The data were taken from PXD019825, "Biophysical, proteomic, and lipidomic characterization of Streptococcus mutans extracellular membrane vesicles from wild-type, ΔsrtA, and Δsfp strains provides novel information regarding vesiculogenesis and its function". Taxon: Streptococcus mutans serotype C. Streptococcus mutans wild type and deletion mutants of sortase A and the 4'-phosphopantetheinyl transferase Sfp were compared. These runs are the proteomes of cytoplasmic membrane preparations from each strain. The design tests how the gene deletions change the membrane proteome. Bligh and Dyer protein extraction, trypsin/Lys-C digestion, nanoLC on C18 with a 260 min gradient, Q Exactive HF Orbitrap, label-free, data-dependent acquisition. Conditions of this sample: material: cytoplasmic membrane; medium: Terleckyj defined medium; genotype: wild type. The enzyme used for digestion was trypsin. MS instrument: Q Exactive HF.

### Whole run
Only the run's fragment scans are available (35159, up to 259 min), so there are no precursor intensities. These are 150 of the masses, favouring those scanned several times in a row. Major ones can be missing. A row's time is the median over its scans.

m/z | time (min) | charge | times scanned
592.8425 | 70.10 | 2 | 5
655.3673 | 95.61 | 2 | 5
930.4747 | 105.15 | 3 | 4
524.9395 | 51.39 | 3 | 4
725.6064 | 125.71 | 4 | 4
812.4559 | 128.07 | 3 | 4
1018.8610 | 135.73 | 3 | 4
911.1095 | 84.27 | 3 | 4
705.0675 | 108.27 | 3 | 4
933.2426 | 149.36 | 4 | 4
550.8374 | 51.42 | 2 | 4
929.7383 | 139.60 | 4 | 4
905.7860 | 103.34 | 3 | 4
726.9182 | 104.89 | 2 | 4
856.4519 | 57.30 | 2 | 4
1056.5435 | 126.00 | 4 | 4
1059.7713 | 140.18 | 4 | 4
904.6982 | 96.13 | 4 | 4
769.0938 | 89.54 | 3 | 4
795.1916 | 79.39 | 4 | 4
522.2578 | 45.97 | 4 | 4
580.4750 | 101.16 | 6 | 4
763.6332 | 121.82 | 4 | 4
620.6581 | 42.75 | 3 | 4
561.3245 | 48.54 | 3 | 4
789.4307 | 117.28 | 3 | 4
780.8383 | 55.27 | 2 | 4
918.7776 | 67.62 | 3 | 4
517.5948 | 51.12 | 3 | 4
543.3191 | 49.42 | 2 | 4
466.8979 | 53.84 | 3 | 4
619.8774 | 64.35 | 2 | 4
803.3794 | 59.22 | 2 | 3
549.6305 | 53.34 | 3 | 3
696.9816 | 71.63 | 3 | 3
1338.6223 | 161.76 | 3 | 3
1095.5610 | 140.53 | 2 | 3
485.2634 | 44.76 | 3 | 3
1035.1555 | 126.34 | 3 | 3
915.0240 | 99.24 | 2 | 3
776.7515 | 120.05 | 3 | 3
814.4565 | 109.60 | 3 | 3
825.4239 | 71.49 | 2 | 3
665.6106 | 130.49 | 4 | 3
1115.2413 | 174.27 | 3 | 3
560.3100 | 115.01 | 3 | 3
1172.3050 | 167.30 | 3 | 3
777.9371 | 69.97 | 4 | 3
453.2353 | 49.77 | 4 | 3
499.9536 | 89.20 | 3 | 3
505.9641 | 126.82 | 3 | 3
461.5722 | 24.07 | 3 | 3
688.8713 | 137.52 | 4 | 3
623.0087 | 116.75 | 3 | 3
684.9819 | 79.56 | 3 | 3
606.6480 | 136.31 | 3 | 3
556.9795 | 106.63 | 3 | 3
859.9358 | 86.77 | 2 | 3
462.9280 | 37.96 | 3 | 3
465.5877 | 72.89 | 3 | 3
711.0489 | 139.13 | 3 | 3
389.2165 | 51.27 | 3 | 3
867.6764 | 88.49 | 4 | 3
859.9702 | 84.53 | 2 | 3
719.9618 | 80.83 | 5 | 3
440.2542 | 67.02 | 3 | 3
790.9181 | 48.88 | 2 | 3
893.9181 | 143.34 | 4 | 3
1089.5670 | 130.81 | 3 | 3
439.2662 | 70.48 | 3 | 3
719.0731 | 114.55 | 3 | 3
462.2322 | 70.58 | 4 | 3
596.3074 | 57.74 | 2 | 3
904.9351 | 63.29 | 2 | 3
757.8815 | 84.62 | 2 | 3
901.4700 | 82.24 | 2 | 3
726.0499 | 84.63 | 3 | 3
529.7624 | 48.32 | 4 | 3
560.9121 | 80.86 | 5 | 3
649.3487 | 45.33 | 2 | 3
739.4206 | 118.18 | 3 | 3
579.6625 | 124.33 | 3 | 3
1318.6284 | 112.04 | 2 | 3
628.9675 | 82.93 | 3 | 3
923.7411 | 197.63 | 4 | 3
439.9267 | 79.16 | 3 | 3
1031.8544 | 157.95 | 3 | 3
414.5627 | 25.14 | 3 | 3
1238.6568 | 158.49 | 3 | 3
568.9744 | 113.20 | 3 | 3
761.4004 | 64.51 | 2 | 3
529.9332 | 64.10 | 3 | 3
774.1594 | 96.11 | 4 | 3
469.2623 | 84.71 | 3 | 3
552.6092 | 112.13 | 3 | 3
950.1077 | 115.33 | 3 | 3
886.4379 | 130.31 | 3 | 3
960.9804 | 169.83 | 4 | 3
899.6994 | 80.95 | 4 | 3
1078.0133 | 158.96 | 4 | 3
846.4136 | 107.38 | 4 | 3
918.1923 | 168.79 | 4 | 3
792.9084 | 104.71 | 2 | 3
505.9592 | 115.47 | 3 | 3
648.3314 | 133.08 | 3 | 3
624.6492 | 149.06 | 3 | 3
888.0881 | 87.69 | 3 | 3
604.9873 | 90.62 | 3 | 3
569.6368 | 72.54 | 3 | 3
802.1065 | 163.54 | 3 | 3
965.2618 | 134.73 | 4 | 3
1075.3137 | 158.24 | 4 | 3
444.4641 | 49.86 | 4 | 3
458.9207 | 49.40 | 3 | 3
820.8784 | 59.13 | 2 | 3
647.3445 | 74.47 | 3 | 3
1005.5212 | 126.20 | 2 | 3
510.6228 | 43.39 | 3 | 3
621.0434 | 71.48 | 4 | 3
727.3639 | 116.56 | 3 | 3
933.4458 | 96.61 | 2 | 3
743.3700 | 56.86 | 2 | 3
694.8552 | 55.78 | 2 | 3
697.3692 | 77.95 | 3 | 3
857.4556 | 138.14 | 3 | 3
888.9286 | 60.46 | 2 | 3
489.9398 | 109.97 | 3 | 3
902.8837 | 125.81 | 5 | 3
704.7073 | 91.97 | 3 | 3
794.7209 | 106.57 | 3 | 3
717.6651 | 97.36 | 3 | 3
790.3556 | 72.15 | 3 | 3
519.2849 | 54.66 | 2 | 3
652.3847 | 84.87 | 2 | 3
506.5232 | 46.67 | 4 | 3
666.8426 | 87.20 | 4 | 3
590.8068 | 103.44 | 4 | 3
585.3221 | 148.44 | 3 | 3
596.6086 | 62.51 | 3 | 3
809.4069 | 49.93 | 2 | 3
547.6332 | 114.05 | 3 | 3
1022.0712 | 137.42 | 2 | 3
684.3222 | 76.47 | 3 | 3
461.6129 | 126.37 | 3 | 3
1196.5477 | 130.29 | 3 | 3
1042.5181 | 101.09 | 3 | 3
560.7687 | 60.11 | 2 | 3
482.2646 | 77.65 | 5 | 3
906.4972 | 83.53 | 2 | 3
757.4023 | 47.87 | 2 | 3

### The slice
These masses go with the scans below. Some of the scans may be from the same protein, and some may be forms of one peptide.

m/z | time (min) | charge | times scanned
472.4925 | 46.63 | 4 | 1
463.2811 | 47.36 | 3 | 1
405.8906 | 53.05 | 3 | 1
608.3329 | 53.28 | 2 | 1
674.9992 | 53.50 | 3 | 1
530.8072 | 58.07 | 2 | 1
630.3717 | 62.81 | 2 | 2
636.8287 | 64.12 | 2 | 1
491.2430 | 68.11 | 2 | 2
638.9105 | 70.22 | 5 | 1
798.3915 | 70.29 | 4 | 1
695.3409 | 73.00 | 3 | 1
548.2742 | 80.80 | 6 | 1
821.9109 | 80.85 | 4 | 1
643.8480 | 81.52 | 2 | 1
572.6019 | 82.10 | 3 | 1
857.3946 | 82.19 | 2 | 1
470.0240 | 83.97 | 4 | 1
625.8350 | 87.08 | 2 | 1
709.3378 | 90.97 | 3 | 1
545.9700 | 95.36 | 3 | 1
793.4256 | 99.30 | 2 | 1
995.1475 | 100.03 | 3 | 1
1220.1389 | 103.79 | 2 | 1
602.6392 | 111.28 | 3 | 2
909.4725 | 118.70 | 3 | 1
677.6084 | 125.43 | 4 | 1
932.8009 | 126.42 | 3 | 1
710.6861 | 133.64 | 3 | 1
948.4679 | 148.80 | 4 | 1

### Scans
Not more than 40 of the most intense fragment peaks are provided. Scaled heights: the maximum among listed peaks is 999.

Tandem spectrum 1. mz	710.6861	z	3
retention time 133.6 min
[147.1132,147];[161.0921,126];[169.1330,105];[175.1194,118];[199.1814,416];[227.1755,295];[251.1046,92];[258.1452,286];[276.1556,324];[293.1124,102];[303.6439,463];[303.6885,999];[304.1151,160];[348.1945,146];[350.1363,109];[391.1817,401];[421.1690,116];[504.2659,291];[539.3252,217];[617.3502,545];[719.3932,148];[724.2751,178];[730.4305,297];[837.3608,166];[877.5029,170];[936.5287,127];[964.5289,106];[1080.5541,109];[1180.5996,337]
Proposed peptide: TSDYEQLLTDSFILIDEK, 99%
Source protein: Cation transporter (IGS65_002415, A0AAX1K3P7)
Annotation: y1 = 147.1132 | y2 = 276.1556 | y3 = 391.1817 | y4 = 504.2659 | y5 = 617.3502 | y6 = 730.4305 | y7 = 877.5029 | y8 = 964.5289 | y10 = 1180.5996 | b3 = 304.1151 | b6 = 724.2751 | b7 = 837.3608 | y2-H2O = 258.1452 | a2 = 161.0921 | int LL-CO = 199.1814 | int LL = 227.1755 | int YE = 293.1124 | int DSF = 350.1363 | int YEQ = 421.1690

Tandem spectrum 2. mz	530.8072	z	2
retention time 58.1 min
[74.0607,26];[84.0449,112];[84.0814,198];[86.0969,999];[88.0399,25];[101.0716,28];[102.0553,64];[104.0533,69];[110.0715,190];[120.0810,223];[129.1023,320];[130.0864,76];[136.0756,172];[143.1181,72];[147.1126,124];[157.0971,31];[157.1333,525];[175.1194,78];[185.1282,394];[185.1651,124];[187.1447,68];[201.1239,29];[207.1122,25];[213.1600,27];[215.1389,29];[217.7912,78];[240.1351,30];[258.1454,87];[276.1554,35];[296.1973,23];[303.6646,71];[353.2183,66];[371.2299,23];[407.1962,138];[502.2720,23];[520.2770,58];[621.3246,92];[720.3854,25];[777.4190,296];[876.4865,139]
Proposed peptide: ALVGVTIMEK, 99%
Source protein: CRISPR-associated endonuclease Cas9 (cas9, Q8DTE3)
Annotation: y1 = 147.1126 | y2 = 276.1554 | y3 = 407.1962 | y4 = 520.2770 | y5 = 621.3246 | y6 = 720.3854 | y7 = 777.4190 | y8 = 876.4865 | b2 = 185.1282 | y1-H2O = 129.1023 | y1-NH3 = 130.0864 | y2-H2O = 258.1454 | y4-H2O = 502.2720 | a2 = 157.1333 | int VG = 157.0971 | int LV-CO = 185.1651 | int TI-CO = 187.1447 | int VT = 201.1239 | int LV = 213.1600 | int TI = 215.1389 | int GVTI = 371.2299 | T immonium = 74.0607 | E-H2O immonium = 84.0449 | K-NH3 immonium = 84.0814 | L/I immonium = 86.0969 | E immonium = 102.0553 | M immonium = 104.0533

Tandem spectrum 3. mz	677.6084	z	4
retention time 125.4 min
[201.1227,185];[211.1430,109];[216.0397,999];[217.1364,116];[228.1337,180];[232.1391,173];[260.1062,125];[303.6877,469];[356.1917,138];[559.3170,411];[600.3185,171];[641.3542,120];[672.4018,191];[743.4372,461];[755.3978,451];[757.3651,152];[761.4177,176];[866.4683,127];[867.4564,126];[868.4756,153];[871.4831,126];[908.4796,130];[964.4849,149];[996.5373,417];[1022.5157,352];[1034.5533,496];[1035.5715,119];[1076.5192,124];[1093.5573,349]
Proposed peptide: MLLNQIAPSILAADYANFESELKR, 90%
Source protein: Ribulose-phosphate 3-epimerase (rpe, A0AAX1K1K1)
Annotation: y6 = 761.4177 | y7 = 908.4796 | y8 = 1022.5157 | y9 = 1093.5573 | y13^2 = 757.3651 | b5 = 600.3185 | y9-NH3 = 1076.5192 | a2 = 217.1364 | int LNQ = 356.1917

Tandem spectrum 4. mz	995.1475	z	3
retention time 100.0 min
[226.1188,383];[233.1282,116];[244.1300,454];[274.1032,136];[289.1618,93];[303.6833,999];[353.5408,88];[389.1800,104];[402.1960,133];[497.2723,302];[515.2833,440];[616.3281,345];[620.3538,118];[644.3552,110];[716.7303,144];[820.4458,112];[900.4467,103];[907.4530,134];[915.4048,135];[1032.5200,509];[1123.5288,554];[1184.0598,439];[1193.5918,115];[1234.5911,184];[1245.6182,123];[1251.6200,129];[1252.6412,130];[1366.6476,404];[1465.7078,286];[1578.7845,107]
Proposed peptide: SADKITPWNFDEIVDKESSAEAFINR via the M+1 peak, 98%
Source protein: CRISPR-associated endonuclease Cas9 (cas9, Q8DTE3)
Annotation: y2 = 289.1618 | y5 = 620.3538 | y7 = 820.4458 | y8 = 907.4530 | y10 = 1123.5288 | y11 = 1251.6200 | y12 = 1366.6476 | y13 = 1465.7078 | y14 = 1578.7845 | y20^2 = 1184.0598 | y21^2 = 1234.5911 | b3 = 274.1032 | b4 = 402.1960 | b5 = 515.2833 | b6 = 616.3281 | b5-H2O = 497.2723 | int DK = 244.1300

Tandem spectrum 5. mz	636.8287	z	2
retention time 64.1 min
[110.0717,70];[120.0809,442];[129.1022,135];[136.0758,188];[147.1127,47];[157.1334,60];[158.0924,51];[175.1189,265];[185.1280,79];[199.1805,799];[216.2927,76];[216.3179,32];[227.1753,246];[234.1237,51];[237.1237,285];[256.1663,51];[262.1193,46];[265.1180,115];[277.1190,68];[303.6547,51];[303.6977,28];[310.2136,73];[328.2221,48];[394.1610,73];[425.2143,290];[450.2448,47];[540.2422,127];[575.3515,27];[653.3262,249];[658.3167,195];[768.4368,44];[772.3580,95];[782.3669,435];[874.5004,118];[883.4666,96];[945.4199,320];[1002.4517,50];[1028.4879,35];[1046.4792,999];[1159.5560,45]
Proposed peptide: LITYELDSYR, 99%
Source protein: Cation transporter (IGS65_002415, A0AAX1K3P7)
Annotation: y1 = 175.1189 | y3 = 425.2143 | y4 = 540.2422 | y5 = 653.3262 | y6 = 782.3669 | y8 = 1046.4792 | y9 = 1159.5560 | b2 = 227.1753 | b3 = 328.2221 | y1-NH3 = 158.0924 | b3-H2O = 310.2136 | a2 = 199.1805 | int TY-CO = 237.1237 | int TY = 265.1180 | int TYE = 394.1610 | Y immonium = 136.0758

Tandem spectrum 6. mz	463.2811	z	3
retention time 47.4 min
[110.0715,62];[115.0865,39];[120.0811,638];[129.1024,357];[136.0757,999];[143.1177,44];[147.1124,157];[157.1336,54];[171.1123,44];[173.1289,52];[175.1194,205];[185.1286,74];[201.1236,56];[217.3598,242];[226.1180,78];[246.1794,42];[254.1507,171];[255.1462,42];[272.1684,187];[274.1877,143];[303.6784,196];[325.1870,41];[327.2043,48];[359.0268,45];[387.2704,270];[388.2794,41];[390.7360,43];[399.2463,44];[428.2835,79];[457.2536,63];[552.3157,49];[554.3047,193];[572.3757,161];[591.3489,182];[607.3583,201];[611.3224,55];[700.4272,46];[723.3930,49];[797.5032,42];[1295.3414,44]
Proposed peptide: KVLSYPQVNIVK, 99%
Source protein: CRISPR-associated endonuclease Cas9 (cas9, Q8DTE3)
Annotation: y1 = 147.1124 | y2 = 246.1794 | y5 = 572.3757 | y6 = 700.4272 | y7^2 = 399.2463 | b4 = 428.2835 | b5 = 591.3489 | y1-H2O = 129.1024 | y7-NH3^2 = 390.7360 | int PQV = 325.1870 | int VNI = 327.2043 | int PQVNI = 552.3157 | Y immonium = 136.0757

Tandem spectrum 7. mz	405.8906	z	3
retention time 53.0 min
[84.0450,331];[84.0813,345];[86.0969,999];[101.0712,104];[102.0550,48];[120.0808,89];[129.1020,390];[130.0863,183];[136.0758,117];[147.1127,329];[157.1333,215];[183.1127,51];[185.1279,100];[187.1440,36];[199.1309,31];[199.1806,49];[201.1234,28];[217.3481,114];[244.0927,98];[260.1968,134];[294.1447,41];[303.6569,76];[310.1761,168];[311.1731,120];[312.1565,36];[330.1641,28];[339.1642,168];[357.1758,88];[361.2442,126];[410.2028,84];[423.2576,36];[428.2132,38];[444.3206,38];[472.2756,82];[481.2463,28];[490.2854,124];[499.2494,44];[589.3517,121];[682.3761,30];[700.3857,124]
Proposed peptide: ENLAAQVETLK, 99%
Source protein: Ribulose-phosphate 3-epimerase (rpe, A0AAX1K1K1)
Annotation: y1 = 147.1127 | y2 = 260.1968 | y3 = 361.2442 | y4 = 490.2854 | y5 = 589.3517 | b2 = 244.0927 | b3 = 357.1758 | b4 = 428.2132 | b5 = 499.2494 | y1-H2O = 129.1020 | y1-NH3 = 130.0863 | y4-H2O = 472.2756 | y6-NH3 = 700.3857 | b3-H2O = 339.1642 | b4-H2O = 410.2028 | a1 = 102.0550 | int LA-CO = 157.1333 | int LA = 185.1279 | int VET-H2O = 312.1565 | int VET = 330.1641 | E-H2O immonium = 84.0450 | K-NH3 immonium = 84.0813 | L/I immonium = 86.0969 | Q immonium = 101.0712

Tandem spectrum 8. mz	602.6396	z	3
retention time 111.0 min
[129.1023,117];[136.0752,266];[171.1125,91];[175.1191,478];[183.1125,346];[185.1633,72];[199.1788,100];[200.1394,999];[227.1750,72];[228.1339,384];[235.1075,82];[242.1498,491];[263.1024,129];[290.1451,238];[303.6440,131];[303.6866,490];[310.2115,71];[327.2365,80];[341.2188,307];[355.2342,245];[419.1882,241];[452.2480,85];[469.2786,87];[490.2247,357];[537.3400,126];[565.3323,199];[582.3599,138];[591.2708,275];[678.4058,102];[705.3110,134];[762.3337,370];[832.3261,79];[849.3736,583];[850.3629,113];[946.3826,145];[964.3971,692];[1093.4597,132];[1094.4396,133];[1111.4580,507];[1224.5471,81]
Proposed peptide: NLLGALLFDSGNTAEDR, 99%
Source protein: CRISPR-associated endonuclease Cas9 (cas9, Q8DTE3)
Annotation: y1 = 175.1191 | y2 = 290.1451 | y3 = 419.1882 | y4 = 490.2247 | y5 = 591.2708 | y6 = 705.3110 | y7 = 762.3337 | y8 = 849.3736 | y9 = 964.3971 | y10 = 1111.4580 | y11 = 1224.5471 | b2 = 228.1339 | b3 = 341.2188 | b5 = 469.2786 | b6 = 582.3599 | y9-H2O = 946.3826 | y10-H2O = 1093.4597 | y10-NH3 = 1094.4396 | b5-NH3 = 452.2480 | b6-NH3 = 565.3323 | b7-NH3 = 678.4058 | a2 = 200.1394 | int LG = 171.1125 | int LL-CO = 199.1788 | int LL = 227.1750 | int FD-CO = 235.1075 | int LGA = 242.1498 | int FD = 263.1024 | int LLGA = 355.2342

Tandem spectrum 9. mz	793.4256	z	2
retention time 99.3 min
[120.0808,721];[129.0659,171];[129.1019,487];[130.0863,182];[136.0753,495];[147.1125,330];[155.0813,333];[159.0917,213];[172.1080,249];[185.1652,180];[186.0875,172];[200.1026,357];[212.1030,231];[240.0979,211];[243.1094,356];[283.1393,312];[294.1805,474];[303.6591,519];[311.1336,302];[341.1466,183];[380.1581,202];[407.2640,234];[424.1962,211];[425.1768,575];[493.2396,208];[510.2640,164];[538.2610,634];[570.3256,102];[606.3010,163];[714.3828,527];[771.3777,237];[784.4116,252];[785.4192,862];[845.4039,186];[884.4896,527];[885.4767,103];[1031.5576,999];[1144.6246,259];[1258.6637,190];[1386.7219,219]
Proposed peptide: QAGANIFVAGSYLFK, 99%
Source protein: Ribulose-phosphate 3-epimerase (rpe, A0AAX1K1K1)
Annotation: y1 = 147.1125 | y2 = 294.1805 | y3 = 407.2640 | y4 = 570.3256 | y6 = 714.3828 | y7 = 785.4192 | y8 = 884.4896 | y9 = 1031.5576 | y10 = 1144.6246 | y11 = 1258.6637 | y13 = 1386.7219 | b2 = 200.1026 | y1-H2O = 129.1019 | y1-NH3 = 130.0863 | b3-NH3 = 240.0979 | b4-NH3 = 311.1336 | b5-H2O = 424.1962 | b5-NH3 = 425.1768 | b6-NH3 = 538.2610 | a2 = 172.1080 | precursor-H2O^2 = 784.4116 | int AG = 129.0659 | int AN = 186.0875 | int GAN = 243.1094 | F immonium = 120.0808 | Y immonium = 136.0753

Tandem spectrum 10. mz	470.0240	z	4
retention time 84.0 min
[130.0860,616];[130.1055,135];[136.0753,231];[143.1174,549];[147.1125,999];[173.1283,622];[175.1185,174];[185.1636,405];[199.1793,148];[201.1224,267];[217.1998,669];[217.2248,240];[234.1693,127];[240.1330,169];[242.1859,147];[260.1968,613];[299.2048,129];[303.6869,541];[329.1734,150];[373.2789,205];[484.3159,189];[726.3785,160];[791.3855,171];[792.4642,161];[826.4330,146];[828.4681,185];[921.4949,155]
Proposed peptide: LKGLTDSIKEFGSQILK, 99%
Source protein: CRISPR-associated endonuclease Cas9 (cas9, Q8DTE3)
Annotation: y1 = 147.1125 | y2 = 260.1968 | y3 = 373.2789 | y7 = 792.4642 | y8 = 921.4949 | b2 = 242.1859 | b3 = 299.2048 | b8 = 828.4681 | y1-NH3 = 130.0860 | y4-NH3 = 484.3159 | int SI-CO = 173.1283 | int SI = 201.1224

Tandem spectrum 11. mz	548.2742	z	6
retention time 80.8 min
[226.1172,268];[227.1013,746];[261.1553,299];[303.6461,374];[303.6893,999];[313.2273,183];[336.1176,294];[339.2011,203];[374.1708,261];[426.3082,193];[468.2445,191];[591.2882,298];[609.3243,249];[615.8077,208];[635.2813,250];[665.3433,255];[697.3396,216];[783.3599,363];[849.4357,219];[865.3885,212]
Proposed peptide: ALLGVYPQLEPEFVYGDYPHFHGHKENK, 60%
Source protein: CRISPR-associated endonuclease Cas9 (cas9, Q8DTE3), if the peptide is right
Annotation: y2 = 261.1553 | y7 = 849.4357 | y10^2 = 615.8077 | y11^2 = 697.3396 | y13^2 = 783.3599 | int YGD = 336.1176 | int PQL = 339.2011 | int PEF = 374.1708 | int PQLE = 468.2445

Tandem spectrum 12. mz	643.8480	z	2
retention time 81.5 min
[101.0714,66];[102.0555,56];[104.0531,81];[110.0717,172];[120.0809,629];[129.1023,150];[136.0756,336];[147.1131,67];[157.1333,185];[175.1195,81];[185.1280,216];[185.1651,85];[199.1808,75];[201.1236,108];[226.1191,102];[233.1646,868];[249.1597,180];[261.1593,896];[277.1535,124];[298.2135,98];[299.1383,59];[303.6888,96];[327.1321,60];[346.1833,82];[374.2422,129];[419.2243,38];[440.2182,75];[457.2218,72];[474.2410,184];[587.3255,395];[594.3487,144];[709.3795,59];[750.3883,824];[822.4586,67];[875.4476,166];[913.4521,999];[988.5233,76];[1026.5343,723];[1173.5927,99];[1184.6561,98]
Proposed peptide: LFLYYLQNGR, 99%
Source protein: CRISPR-associated endonuclease Cas9 (cas9, Q8DTE3)
Annotation: y1 = 175.1195 | y3 = 346.1833 | y4 = 474.2410 | y5 = 587.3255 | y6 = 750.3883 | y7 = 913.4521 | y8 = 1026.5343 | y9 = 1173.5927 | b2 = 261.1593 | b3 = 374.2422 | a2 = 233.1646 | int LY-CO = 249.1597 | int LY = 277.1535 | int YY-CO = 299.1383 | int YY = 327.1321 | int LYY = 440.2182 | Q immonium = 101.0714 | F immonium = 120.0809 | Y immonium = 136.0756

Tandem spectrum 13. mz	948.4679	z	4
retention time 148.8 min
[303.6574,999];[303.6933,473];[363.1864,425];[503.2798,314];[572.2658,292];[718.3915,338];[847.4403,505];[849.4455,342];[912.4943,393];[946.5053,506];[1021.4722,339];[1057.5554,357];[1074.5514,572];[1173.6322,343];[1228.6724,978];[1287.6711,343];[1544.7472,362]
Proposed peptide: LFQEFLAVYDNTFENSSLQEQNVQVEEILTDK, 90%
Source protein: CRISPR-associated endonuclease Cas9 (cas9, Q8DTE3)
Annotation: y3 = 363.1864 | y6 = 718.3915 | y7 = 847.4403 | y8 = 946.5053 | y9 = 1074.5514 | y10 = 1173.6322 | y11 = 1287.6711 | b7 = 849.4455

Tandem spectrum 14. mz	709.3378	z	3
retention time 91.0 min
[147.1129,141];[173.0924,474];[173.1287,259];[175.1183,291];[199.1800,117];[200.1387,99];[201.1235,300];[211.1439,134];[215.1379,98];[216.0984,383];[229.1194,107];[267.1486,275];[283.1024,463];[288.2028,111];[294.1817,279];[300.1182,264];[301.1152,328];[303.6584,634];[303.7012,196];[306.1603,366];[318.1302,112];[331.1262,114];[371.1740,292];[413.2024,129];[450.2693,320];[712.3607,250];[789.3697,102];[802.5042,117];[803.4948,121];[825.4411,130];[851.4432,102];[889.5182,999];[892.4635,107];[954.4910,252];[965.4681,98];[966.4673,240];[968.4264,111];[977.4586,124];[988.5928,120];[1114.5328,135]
Proposed peptide: TAFFDAN[Deamidated]M[Oxidation]KQEIFDGVFK via the M+1 peak, 65% or TAFFDANM[Oxidation]KQ[Deamidated]EIFDGVFK via the M+1 peak, 15% or TAFFDANM[Oxidation]KQEIFDGVFK via the M+2 peak, 10%
The 1 Da shift has two readings: isotope or deamidation.
Source protein: CRISPR-associated endonuclease Cas9 (cas9, Q8DTE3)
Annotation, taking the likeliest candidate: y1 = 147.1129 | y2 = 294.1817 | y4 = 450.2693 | y6 = 712.3607 | y7 = 825.4411 | y8 = 954.4910 | b2 = 173.0924 | y16-NH3^2 = 968.4264

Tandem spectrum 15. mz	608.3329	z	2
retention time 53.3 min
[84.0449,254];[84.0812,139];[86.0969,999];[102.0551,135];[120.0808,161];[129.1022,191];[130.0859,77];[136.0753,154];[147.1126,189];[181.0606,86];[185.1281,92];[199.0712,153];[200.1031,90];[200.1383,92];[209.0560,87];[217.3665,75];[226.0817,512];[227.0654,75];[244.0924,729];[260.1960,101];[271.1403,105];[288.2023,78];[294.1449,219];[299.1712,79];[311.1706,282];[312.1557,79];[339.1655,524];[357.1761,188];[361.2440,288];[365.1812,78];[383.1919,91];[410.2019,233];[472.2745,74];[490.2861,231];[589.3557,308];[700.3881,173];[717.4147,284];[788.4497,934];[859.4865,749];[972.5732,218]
Same neutral mass as scan 7, in a different charge state and at about the same time. Shared peaks include that scan's b2, b3, y1, y2, y3, y4 and y5.
Proposed peptide: ENLAAQVETLK, 99%
Source protein: Ribulose-phosphate 3-epimerase (rpe, A0AAX1K1K1)
Annotation: y1 = 147.1126 | y2 = 260.1960 | y3 = 361.2440 | y4 = 490.2861 | y5 = 589.3557 | y6 = 717.4147 | y7 = 788.4497 | y8 = 859.4865 | y9 = 972.5732 | b2 = 244.0924 | b3 = 357.1761 | y1-H2O = 129.1022 | y1-NH3 = 130.0859 | y4-H2O = 472.2745 | y6-NH3 = 700.3881 | b2-H2O = 226.0817 | b2-NH3 = 227.0654 | b3-H2O = 339.1655 | b4-H2O = 410.2019 | a1 = 102.0551 | int LA = 185.1281 | int AQ = 200.1031 | int AAQ = 271.1403 | int NLA = 299.1712 | E-H2O immonium = 84.0449 | K-NH3 immonium = 84.0812 | L/I immonium = 86.0969

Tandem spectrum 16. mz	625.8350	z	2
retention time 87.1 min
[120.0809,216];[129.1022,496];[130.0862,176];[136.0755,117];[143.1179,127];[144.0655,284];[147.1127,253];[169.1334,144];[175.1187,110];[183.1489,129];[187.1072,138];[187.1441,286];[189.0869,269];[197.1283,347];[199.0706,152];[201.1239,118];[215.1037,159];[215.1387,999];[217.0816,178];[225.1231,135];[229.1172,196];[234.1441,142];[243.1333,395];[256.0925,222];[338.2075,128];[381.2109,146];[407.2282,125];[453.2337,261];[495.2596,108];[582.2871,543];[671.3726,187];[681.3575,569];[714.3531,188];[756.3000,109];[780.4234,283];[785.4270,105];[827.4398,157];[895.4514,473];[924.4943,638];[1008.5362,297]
Proposed peptide: ELLDVVSNFSK, 99%
Source protein: CRISPR-associated endonuclease Cas9 (cas9, Q8DTE3)
Annotation: y1 = 147.1127 | y2 = 234.1441 | y3 = 381.2109 | y4 = 495.2596 | y5 = 582.2871 | y6 = 681.3575 | y7 = 780.4234 | y8 = 895.4514 | y9 = 1008.5362 | b2 = 243.1333 | y1-H2O = 129.1022 | y1-NH3 = 130.0862 | b2-H2O = 225.1231 | b3-H2O = 338.2075 | b4-H2O = 453.2337 | a2 = 215.1387 | int VS = 187.1072 | int LD-CO = 201.1239 | int DV = 215.1037 | int LD = 229.1172 | F immonium = 120.0809

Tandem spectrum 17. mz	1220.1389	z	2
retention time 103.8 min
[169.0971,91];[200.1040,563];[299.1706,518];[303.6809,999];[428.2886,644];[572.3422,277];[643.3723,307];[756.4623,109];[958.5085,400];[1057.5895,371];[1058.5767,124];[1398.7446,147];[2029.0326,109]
Proposed peptide: AQVIGETDNLNQVVSDIAGSPAIK, 90%
Source protein: CRISPR-associated endonuclease Cas9 (cas9, Q8DTE3)
Annotation: y4 = 428.2886 | y6 = 572.3422 | y7 = 643.3723 | y8 = 756.4623 | y10 = 958.5085 | y11 = 1057.5895 | y14 = 1398.7446 | b2 = 200.1040 | b3 = 299.1706 | int PA = 169.0971

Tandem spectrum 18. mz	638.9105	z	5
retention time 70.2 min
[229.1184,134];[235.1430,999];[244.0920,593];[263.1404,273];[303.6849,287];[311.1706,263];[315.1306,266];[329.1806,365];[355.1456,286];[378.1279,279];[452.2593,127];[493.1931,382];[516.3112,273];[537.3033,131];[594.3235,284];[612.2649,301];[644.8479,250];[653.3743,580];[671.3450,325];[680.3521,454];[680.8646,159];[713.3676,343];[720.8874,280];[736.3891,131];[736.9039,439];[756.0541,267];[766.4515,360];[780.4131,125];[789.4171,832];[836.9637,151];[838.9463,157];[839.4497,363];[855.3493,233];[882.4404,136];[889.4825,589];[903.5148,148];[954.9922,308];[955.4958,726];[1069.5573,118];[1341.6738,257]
Proposed peptide: YVDDFSQAGADIMTVHVEATHHIHGALQK, 90%
Source protein: Ribulose-phosphate 3-epimerase (rpe, A0AAX1K1K1)
Annotation: y5 = 516.3112 | y6 = 653.3743 | y7 = 766.4515 | y8 = 903.5148 | y8^2 = 452.2593 | y12^2 = 671.3450 | y13^2 = 720.8874 | y14^2 = 789.4171 | y15^2 = 838.9463 | y16^2 = 889.4825 | y17^2 = 954.9922 | b2 = 263.1404 | b4 = 493.1931 | b7 = 855.3493 | y14-H2O^2 = 780.4131 | a2 = 235.1430 | int DI = 229.1184 | int GAD = 244.0920 | int AGAD = 315.1306 | int DDF = 378.1279

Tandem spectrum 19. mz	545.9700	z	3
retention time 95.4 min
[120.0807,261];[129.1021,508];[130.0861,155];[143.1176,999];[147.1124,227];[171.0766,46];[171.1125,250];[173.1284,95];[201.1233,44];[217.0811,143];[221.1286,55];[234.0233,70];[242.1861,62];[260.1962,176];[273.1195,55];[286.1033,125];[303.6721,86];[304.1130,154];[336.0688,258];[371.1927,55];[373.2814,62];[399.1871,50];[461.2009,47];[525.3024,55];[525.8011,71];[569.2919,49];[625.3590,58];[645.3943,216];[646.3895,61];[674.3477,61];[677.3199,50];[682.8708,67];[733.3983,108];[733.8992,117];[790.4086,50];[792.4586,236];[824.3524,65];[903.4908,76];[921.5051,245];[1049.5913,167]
Compared with scan 10, the neutral mass is about 241.18 Da lighter. Shared peaks include scan 10's y1, y2, y3, y7 and y8.
Proposed peptide: GLTDSIKEFGSQILK, 99%
Source protein: CRISPR-associated endonuclease Cas9 (cas9, Q8DTE3)
Annotation: y1 = 147.1124 | y2 = 260.1962 | y3 = 373.2814 | y6 = 645.3943 | y7 = 792.4586 | y8 = 921.5051 | y9 = 1049.5913 | y9^2 = 525.3024 | y11^2 = 625.3590 | y12^2 = 682.8708 | y13^2 = 733.3983 | b2 = 171.1125 | y1-H2O = 129.1021 | y1-NH3 = 130.0861 | y2-H2O = 242.1861 | y8-H2O = 903.4908 | b6-H2O = 569.2919 | a2 = 143.1176 | int SI-CO = 173.1284 | int SI = 201.1233 | int TD = 217.0811 | int GSQ = 273.1195 | int TDS-H2O = 286.1033 | int TDS = 304.1130 | F immonium = 120.0807 | y9^2 13C = 525.8011 | y13^2 13C = 733.8992

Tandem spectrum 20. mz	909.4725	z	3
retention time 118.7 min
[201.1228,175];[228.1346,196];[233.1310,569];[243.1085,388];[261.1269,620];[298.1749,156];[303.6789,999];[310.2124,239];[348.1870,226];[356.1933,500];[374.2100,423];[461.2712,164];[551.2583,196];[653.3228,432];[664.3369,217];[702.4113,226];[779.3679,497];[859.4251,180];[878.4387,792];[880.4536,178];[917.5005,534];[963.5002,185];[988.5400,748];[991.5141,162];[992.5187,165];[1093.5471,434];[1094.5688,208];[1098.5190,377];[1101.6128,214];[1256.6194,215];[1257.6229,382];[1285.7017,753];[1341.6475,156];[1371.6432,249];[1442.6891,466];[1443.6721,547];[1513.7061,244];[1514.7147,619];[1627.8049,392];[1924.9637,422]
Proposed peptide: M[Oxidation]LLNQIAPSILAADYANFESELKR via the M+3 peak, 40% or M[Oxidation]LLN[Deamidated]QIAPSILAADYANFESELKR via the M+2 peak, 35% or M[Oxidation]LLNQ[Deamidated]IAPSILAADYANFESELKR via the M+2 peak, 10%
The 1 Da shift has two readings: isotope or deamidation.
Source protein: Ribulose-phosphate 3-epimerase (rpe, A0AAX1K1K1)
Annotation, taking the likeliest candidate: y9 = 1093.5471 | y10 = 1256.6194 | y11 = 1371.6432 | y12 = 1442.6891 | y13 = 1513.7061 | b2 = 261.1269 | b3 = 374.2100 | b3-CH4SO = 310.2124 | b3-H2O = 356.1933 | b8-NH3 = 880.4536 | a2 = 233.1310 | int PSI = 298.1749 | y10 13C = 1257.6229 | y13 13C = 1514.7147

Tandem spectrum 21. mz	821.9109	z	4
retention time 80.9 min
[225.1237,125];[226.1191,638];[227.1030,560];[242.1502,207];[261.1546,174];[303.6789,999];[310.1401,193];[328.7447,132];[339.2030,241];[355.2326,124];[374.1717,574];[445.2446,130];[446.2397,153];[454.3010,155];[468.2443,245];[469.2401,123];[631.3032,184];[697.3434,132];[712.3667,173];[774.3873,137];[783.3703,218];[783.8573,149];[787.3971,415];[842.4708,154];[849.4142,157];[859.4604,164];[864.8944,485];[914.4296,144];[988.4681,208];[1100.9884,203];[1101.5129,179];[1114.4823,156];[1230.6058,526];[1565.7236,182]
Proposed peptide: ALLGVYPQLEPEFVYGDYPHFHGHKENK, 90%
Source protein: CRISPR-associated endonuclease Cas9 (cas9, Q8DTE3)
Annotation: y2 = 261.1546 | y6 = 712.3667 | y10 = 1230.6058 | y11^2 = 697.3434 | y13 = 1565.7236 | y13^2 = 783.3703 | y14^2 = 864.8944 | y15^2 = 914.4296 | b4 = 355.2326 | b5 = 454.3010 | b8 = 842.4708 | int PQL = 339.2030 | int PEF = 374.1717 | int PQLE = 468.2443

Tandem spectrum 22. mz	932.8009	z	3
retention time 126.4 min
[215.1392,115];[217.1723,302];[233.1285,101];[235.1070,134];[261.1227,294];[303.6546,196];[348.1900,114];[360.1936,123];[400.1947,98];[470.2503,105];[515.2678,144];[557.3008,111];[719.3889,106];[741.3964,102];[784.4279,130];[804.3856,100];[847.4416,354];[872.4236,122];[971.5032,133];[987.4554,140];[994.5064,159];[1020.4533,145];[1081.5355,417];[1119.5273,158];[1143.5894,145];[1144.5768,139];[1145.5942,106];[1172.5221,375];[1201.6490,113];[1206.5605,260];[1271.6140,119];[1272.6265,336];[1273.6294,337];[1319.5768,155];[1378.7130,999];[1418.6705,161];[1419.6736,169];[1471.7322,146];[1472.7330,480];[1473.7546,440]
Proposed peptide: YVHIDIMDGQFVPSISFGAGVVASMR, 90%
Source protein: Ribulose-phosphate 3-epimerase (rpe, A0AAX1K1K1)
Annotation: y7 = 719.3889 | y7^2 = 360.1936 | y9 = 847.4416 | y10 = 994.5064 | y11 = 1081.5355 | y14 = 1378.7130 | b3 = 400.1947 | b6 = 741.3964 | b7 = 872.4236 | b8 = 987.4554 | b10 = 1172.5221 | b11 = 1319.5768 | b12 = 1418.6705 | int ISF = 348.1900 | b12 13C = 1419.6736

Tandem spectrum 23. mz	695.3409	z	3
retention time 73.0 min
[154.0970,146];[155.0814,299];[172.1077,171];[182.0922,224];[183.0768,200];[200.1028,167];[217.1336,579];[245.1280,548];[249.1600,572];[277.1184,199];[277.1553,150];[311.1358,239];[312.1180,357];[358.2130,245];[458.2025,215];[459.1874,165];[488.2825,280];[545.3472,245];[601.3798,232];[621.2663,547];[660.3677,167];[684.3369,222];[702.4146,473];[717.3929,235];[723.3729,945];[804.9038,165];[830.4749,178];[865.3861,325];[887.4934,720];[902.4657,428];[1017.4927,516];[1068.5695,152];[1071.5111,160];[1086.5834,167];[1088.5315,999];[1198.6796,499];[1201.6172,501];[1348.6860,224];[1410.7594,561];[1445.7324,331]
Proposed peptide: QAEFYPFLADNQDRIEK, 99%
Source protein: CRISPR-associated endonuclease Cas9 (cas9, Q8DTE3)
Annotation: y5 = 660.3677 | y7 = 902.4657 | y8 = 1017.4927 | y9 = 1088.5315 | y10 = 1201.6172 | y11 = 1348.6860 | y12 = 1445.7324 | y12^2 = 723.3729 | y13^2 = 804.9038 | b2 = 200.1028 | y9-NH3 = 1071.5111 | b2-H2O = 182.0922 | b2-NH3 = 183.0768 | b3-H2O = 311.1358 | b3-NH3 = 312.1180 | b4-H2O = 458.2025 | b4-NH3 = 459.1874 | b5-H2O = 621.2663 | b7-H2O = 865.3861 | a2 = 172.1077 | int PF-CO = 217.1336 | int PF = 245.1280 | int EF = 277.1184 | int PFL = 358.2130

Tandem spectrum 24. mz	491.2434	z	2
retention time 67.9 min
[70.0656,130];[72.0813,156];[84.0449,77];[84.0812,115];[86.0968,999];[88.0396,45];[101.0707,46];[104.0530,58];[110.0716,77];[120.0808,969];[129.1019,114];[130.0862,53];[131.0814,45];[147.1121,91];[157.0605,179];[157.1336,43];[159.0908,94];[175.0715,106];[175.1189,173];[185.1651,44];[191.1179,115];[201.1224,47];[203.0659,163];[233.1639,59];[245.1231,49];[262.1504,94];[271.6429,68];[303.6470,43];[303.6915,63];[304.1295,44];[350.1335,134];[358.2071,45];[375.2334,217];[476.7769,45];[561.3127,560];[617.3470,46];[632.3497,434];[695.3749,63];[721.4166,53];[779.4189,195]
Proposed peptide: SDFAWLSR, 99%
Source protein: CRISPR-associated endonuclease Cas9 (cas9, Q8DTE3)
Annotation: y1 = 175.1189 | y2 = 262.1504 | y3 = 375.2334 | y4 = 561.3127 | y5 = 632.3497 | y6 = 779.4189 | b2 = 203.0659 | b3 = 350.1335 | y2-NH3 = 245.1231 | y3-NH3 = 358.2071 | a2 = 175.0715 | int LS = 201.1224 | L/I immonium = 86.0968 | D immonium = 88.0396 | F immonium = 120.0808 | W immonium = 159.0908

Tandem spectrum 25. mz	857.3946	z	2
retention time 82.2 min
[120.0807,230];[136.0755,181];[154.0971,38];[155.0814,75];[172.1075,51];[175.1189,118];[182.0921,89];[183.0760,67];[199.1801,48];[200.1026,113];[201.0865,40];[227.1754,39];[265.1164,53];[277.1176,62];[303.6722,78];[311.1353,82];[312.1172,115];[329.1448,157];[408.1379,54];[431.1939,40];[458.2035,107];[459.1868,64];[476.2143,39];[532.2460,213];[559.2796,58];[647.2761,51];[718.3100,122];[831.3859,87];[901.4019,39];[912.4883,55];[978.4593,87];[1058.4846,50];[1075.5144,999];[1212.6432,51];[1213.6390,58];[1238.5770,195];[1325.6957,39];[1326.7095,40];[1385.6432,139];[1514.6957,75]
Against scan 23, the neutral mass is about 370.23 Da lighter. Recurring here: scan 23's b2. Moved by the same mass: scan 23's y7 to 532.2460 (y4 here), y8 to 647.2761 (y5 here), y9 to 718.3100 (y6 here), y10 to 831.3859 (y7 here), y11 to 978.4593 (y8 here).
Proposed peptide: QAEFYPFLADNQDR, 99%
Source protein: CRISPR-associated endonuclease Cas9 (cas9, Q8DTE3)
Annotation: y1 = 175.1189 | y4 = 532.2460 | y5 = 647.2761 | y6 = 718.3100 | y7 = 831.3859 | y8 = 978.4593 | y9 = 1075.5144 | y10 = 1238.5770 | y11 = 1385.6432 | y12 = 1514.6957 | b2 = 200.1026 | b3 = 329.1448 | b4 = 476.2143 | y9-NH3 = 1058.4846 | b2-H2O = 182.0921 | b2-NH3 = 183.0760 | b3-H2O = 311.1353 | b3-NH3 = 312.1172 | b4-H2O = 458.2035 | b4-NH3 = 459.1868 | a2 = 172.1075 | int AE = 201.0865 | int EF = 277.1176 | F immonium = 120.0807 | Y immonium = 136.0755

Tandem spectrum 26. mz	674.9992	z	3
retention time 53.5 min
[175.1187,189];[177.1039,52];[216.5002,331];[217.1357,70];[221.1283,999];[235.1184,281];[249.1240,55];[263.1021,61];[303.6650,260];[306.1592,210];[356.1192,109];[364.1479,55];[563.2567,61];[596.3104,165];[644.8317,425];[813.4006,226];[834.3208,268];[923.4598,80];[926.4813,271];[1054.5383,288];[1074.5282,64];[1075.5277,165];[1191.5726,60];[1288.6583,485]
Proposed peptide: TFDNGSIPHQIHLQEMR, 99%
Source protein: CRISPR-associated endonuclease Cas9 (cas9, Q8DTE3)
Annotation: y1 = 175.1187 | y2 = 306.1592 | y4 = 563.2567 | y6 = 813.4006 | y7 = 926.4813 | y8 = 1054.5383 | y9^2 = 596.3104 | y10 = 1288.6583 | y10^2 = 644.8317 | b2 = 249.1240 | b3 = 364.1479 | a2 = 221.1283 | int PH = 235.1184 | int FD = 263.1021

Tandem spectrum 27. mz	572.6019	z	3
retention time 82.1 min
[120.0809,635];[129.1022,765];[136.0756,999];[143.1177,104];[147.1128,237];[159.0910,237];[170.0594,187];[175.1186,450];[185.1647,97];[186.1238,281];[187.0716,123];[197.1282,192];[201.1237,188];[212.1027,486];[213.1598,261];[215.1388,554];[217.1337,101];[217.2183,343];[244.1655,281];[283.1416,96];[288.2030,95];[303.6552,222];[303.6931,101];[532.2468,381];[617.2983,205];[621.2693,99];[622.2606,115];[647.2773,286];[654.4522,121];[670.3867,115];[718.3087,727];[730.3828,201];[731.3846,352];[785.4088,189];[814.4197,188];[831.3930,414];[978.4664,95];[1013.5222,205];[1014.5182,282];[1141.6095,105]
Proposed peptide: QAEFYPFLADNQDR via the M+2 peak, 90%
Source protein: CRISPR-associated endonuclease Cas9 (cas9, Q8DTE3)
Annotation: y1 = 175.1186 | y4 = 532.2468 | y5 = 647.2773 | y6 = 718.3087 | y7 = 831.3930 | y8 = 978.4664 | b5-H2O = 621.2693 | F immonium = 120.0809 | Y immonium = 136.0756

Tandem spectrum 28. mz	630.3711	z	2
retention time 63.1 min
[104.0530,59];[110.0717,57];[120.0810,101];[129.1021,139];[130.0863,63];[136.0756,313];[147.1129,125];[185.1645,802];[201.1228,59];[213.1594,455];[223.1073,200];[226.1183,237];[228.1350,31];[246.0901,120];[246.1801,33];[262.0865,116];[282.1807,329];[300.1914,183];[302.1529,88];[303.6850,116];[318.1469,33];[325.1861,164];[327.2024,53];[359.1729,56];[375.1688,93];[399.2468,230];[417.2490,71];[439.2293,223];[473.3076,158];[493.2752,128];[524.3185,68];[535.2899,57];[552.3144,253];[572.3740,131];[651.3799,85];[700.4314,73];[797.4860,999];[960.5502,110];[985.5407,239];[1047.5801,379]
Compared with scan 6, the neutral mass is about 128.09 Da lighter. Shared peaks include that scan's y1, y2, y5, y6 and y7^2. Shifted by that mass: that scan's b4 to 300.1914 (b3 here).
Proposed peptide: VLSYPQVNIVK, 99%
Source protein: CRISPR-associated endonuclease Cas9 (cas9, Q8DTE3)
Annotation: y1 = 147.1129 | y2 = 246.1801 | y4 = 473.3076 | y5 = 572.3740 | y6 = 700.4314 | y7 = 797.4860 | y7^2 = 399.2468 | y8 = 960.5502 | y9 = 1047.5801 | b2 = 213.1594 | b3 = 300.1914 | y1-H2O = 129.1021 | y1-NH3 = 130.0863 | b3-H2O = 282.1807 | a2 = 185.1645 | int LS = 201.1228 | int PQ = 226.1183 | int QV = 228.1350 | int PQV = 325.1861 | int VNI = 327.2024 | int PQVN = 439.2293 | int PQVNI = 552.3144 | int PQVNIV = 651.3799 | Y immonium = 136.0756

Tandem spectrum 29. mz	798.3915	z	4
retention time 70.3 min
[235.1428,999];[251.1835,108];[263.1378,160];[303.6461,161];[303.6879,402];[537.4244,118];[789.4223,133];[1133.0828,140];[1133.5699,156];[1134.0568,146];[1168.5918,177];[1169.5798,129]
Proposed peptide: YVDDFSQAGADIMTVHVEATHHIHGALQK, 60%
Source protein: Ribulose-phosphate 3-epimerase (rpe, A0AAX1K1K1), if the peptide is right
Annotation: y14^2 = 789.4223 | y21^2 = 1133.0828 | y22^2 = 1168.5918 | b2 = 263.1378 | a2 = 235.1428

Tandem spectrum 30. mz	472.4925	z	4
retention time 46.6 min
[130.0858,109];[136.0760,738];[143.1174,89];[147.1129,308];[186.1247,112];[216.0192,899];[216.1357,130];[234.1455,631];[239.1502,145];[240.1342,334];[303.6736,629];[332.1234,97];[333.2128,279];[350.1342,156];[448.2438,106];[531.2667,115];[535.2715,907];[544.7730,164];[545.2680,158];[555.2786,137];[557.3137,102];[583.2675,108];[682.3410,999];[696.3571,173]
Proposed peptide: QKLSDKYNEVFSDVSK, 90%
Source protein: CRISPR-associated endonuclease Cas9 (cas9, Q8DTE3)
Annotation: y1 = 147.1129 | y2 = 234.1455 | y3 = 333.2128 | y4 = 448.2438 | y5 = 535.2715 | y6 = 682.3410 | y1-NH3 = 130.0858 | y2-H2O = 216.1357 | b2-H2O = 239.1502 | b2-NH3 = 240.1342 | b5-NH3 = 555.2786 | b9-H2O^2 = 544.7730 | b9-NH3^2 = 545.2680 | int FSD-H2O = 332.1234 | int FSD = 350.1342 | Y immonium = 136.0760

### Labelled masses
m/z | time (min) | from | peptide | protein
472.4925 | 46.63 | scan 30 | QKLSDKYNEVFSDVSK | cas9
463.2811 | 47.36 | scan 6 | KVLSYPQVNIVK | cas9
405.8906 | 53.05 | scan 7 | ENLAAQVETLK | rpe
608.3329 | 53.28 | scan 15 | ENLAAQVETLK | rpe
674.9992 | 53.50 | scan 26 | TFDNGSIPHQIHLQEMR | cas9
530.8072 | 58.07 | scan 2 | ALVGVTIMEK | cas9
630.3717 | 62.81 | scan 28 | VLSYPQVNIVK | cas9
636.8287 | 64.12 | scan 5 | LITYELDSYR | Cation transporter (A0AAX1K3P7)
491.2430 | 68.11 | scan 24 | SDFAWLSR | cas9
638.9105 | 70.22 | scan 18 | YVDDFSQAGADIMTVHVEATHHIHGALQK | rpe
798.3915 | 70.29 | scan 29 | YVDDFSQAGADIMTVHVEATHHIHGALQK (uncertain) | rpe, if the peptide is right
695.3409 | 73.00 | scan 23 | QAEFYPFLADNQDRIEK | cas9
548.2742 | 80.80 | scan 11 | ALLGVYPQLEPEFVYGDYPHFHGHKENK (uncertain) | cas9, if the peptide is right
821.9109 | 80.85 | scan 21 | ALLGVYPQLEPEFVYGDYPHFHGHKENK | cas9
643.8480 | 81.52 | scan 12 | LFLYYLQNGR | cas9
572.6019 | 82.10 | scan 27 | QAEFYPFLADNQDR via the M+2 peak | cas9
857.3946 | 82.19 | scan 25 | QAEFYPFLADNQDR | cas9
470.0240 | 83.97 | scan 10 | LKGLTDSIKEFGSQILK | cas9
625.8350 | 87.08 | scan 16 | ELLDVVSNFSK | cas9
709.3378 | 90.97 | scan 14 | TAFFDAN[Deamidated]M[Oxidation]KQEIFDGVFK via the M+1 peak (uncertain) | cas9
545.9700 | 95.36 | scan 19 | GLTDSIKEFGSQILK | cas9
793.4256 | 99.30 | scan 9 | QAGANIFVAGSYLFK | rpe
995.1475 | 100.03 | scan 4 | SADKITPWNFDEIVDKESSAEAFINR via the M+1 peak | cas9
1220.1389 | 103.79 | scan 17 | AQVIGETDNLNQVVSDIAGSPAIK | cas9
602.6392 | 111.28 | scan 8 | NLLGALLFDSGNTAEDR | cas9
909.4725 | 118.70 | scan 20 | M[Oxidation]LLNQIAPSILAADYANFESELKR via the M+3 peak (uncertain) | rpe
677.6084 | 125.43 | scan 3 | MLLNQIAPSILAADYANFESELKR | rpe
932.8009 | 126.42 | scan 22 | YVHIDIMDGQFVPSISFGAGVVASMR | rpe
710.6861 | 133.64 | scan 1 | TSDYEQLLTDSFILIDEK | Cation transporter (A0AAX1K3P7)
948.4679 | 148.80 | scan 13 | LFQEFLAVYDNTFENSSLQEQNVQVEEILTDK | cas9

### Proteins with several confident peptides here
- Scans 1 and 5: 2 peptides of Cation transporter (IGS65_002415, A0AAX1K3P7). These scans cover residues 314-331 and 365-374 of its 396 residues.
- Scans 2, 4, 6, 8, 10, 12, 13, 14, 16, 17, 19, 21, 23, 24, 25, 26, 27, 28 and 30: 18 peptides of CRISPR-associated endonuclease Cas9 (cas9, Q8DTE3). These scans cover residues 46-62, 184-215, 341-356, 404-420, 426-442, 460-467, 469-494, 536-553, 712-735, 781-797, 811-820, 996-1023, 1064-1075, 1144-1153 and 1245-1255 of its 1345 residues. Scan 11 may belong here too.
- Scans 3, 7, 9, 15, 18, 20 and 22: 5 peptides of Ribulose-phosphate 3-epimerase (rpe, A0AAX1K1K1). These scans cover residues 1-24, 32-57, 76-104 and 189-214 of its 219 residues. Scan 29 may belong here too.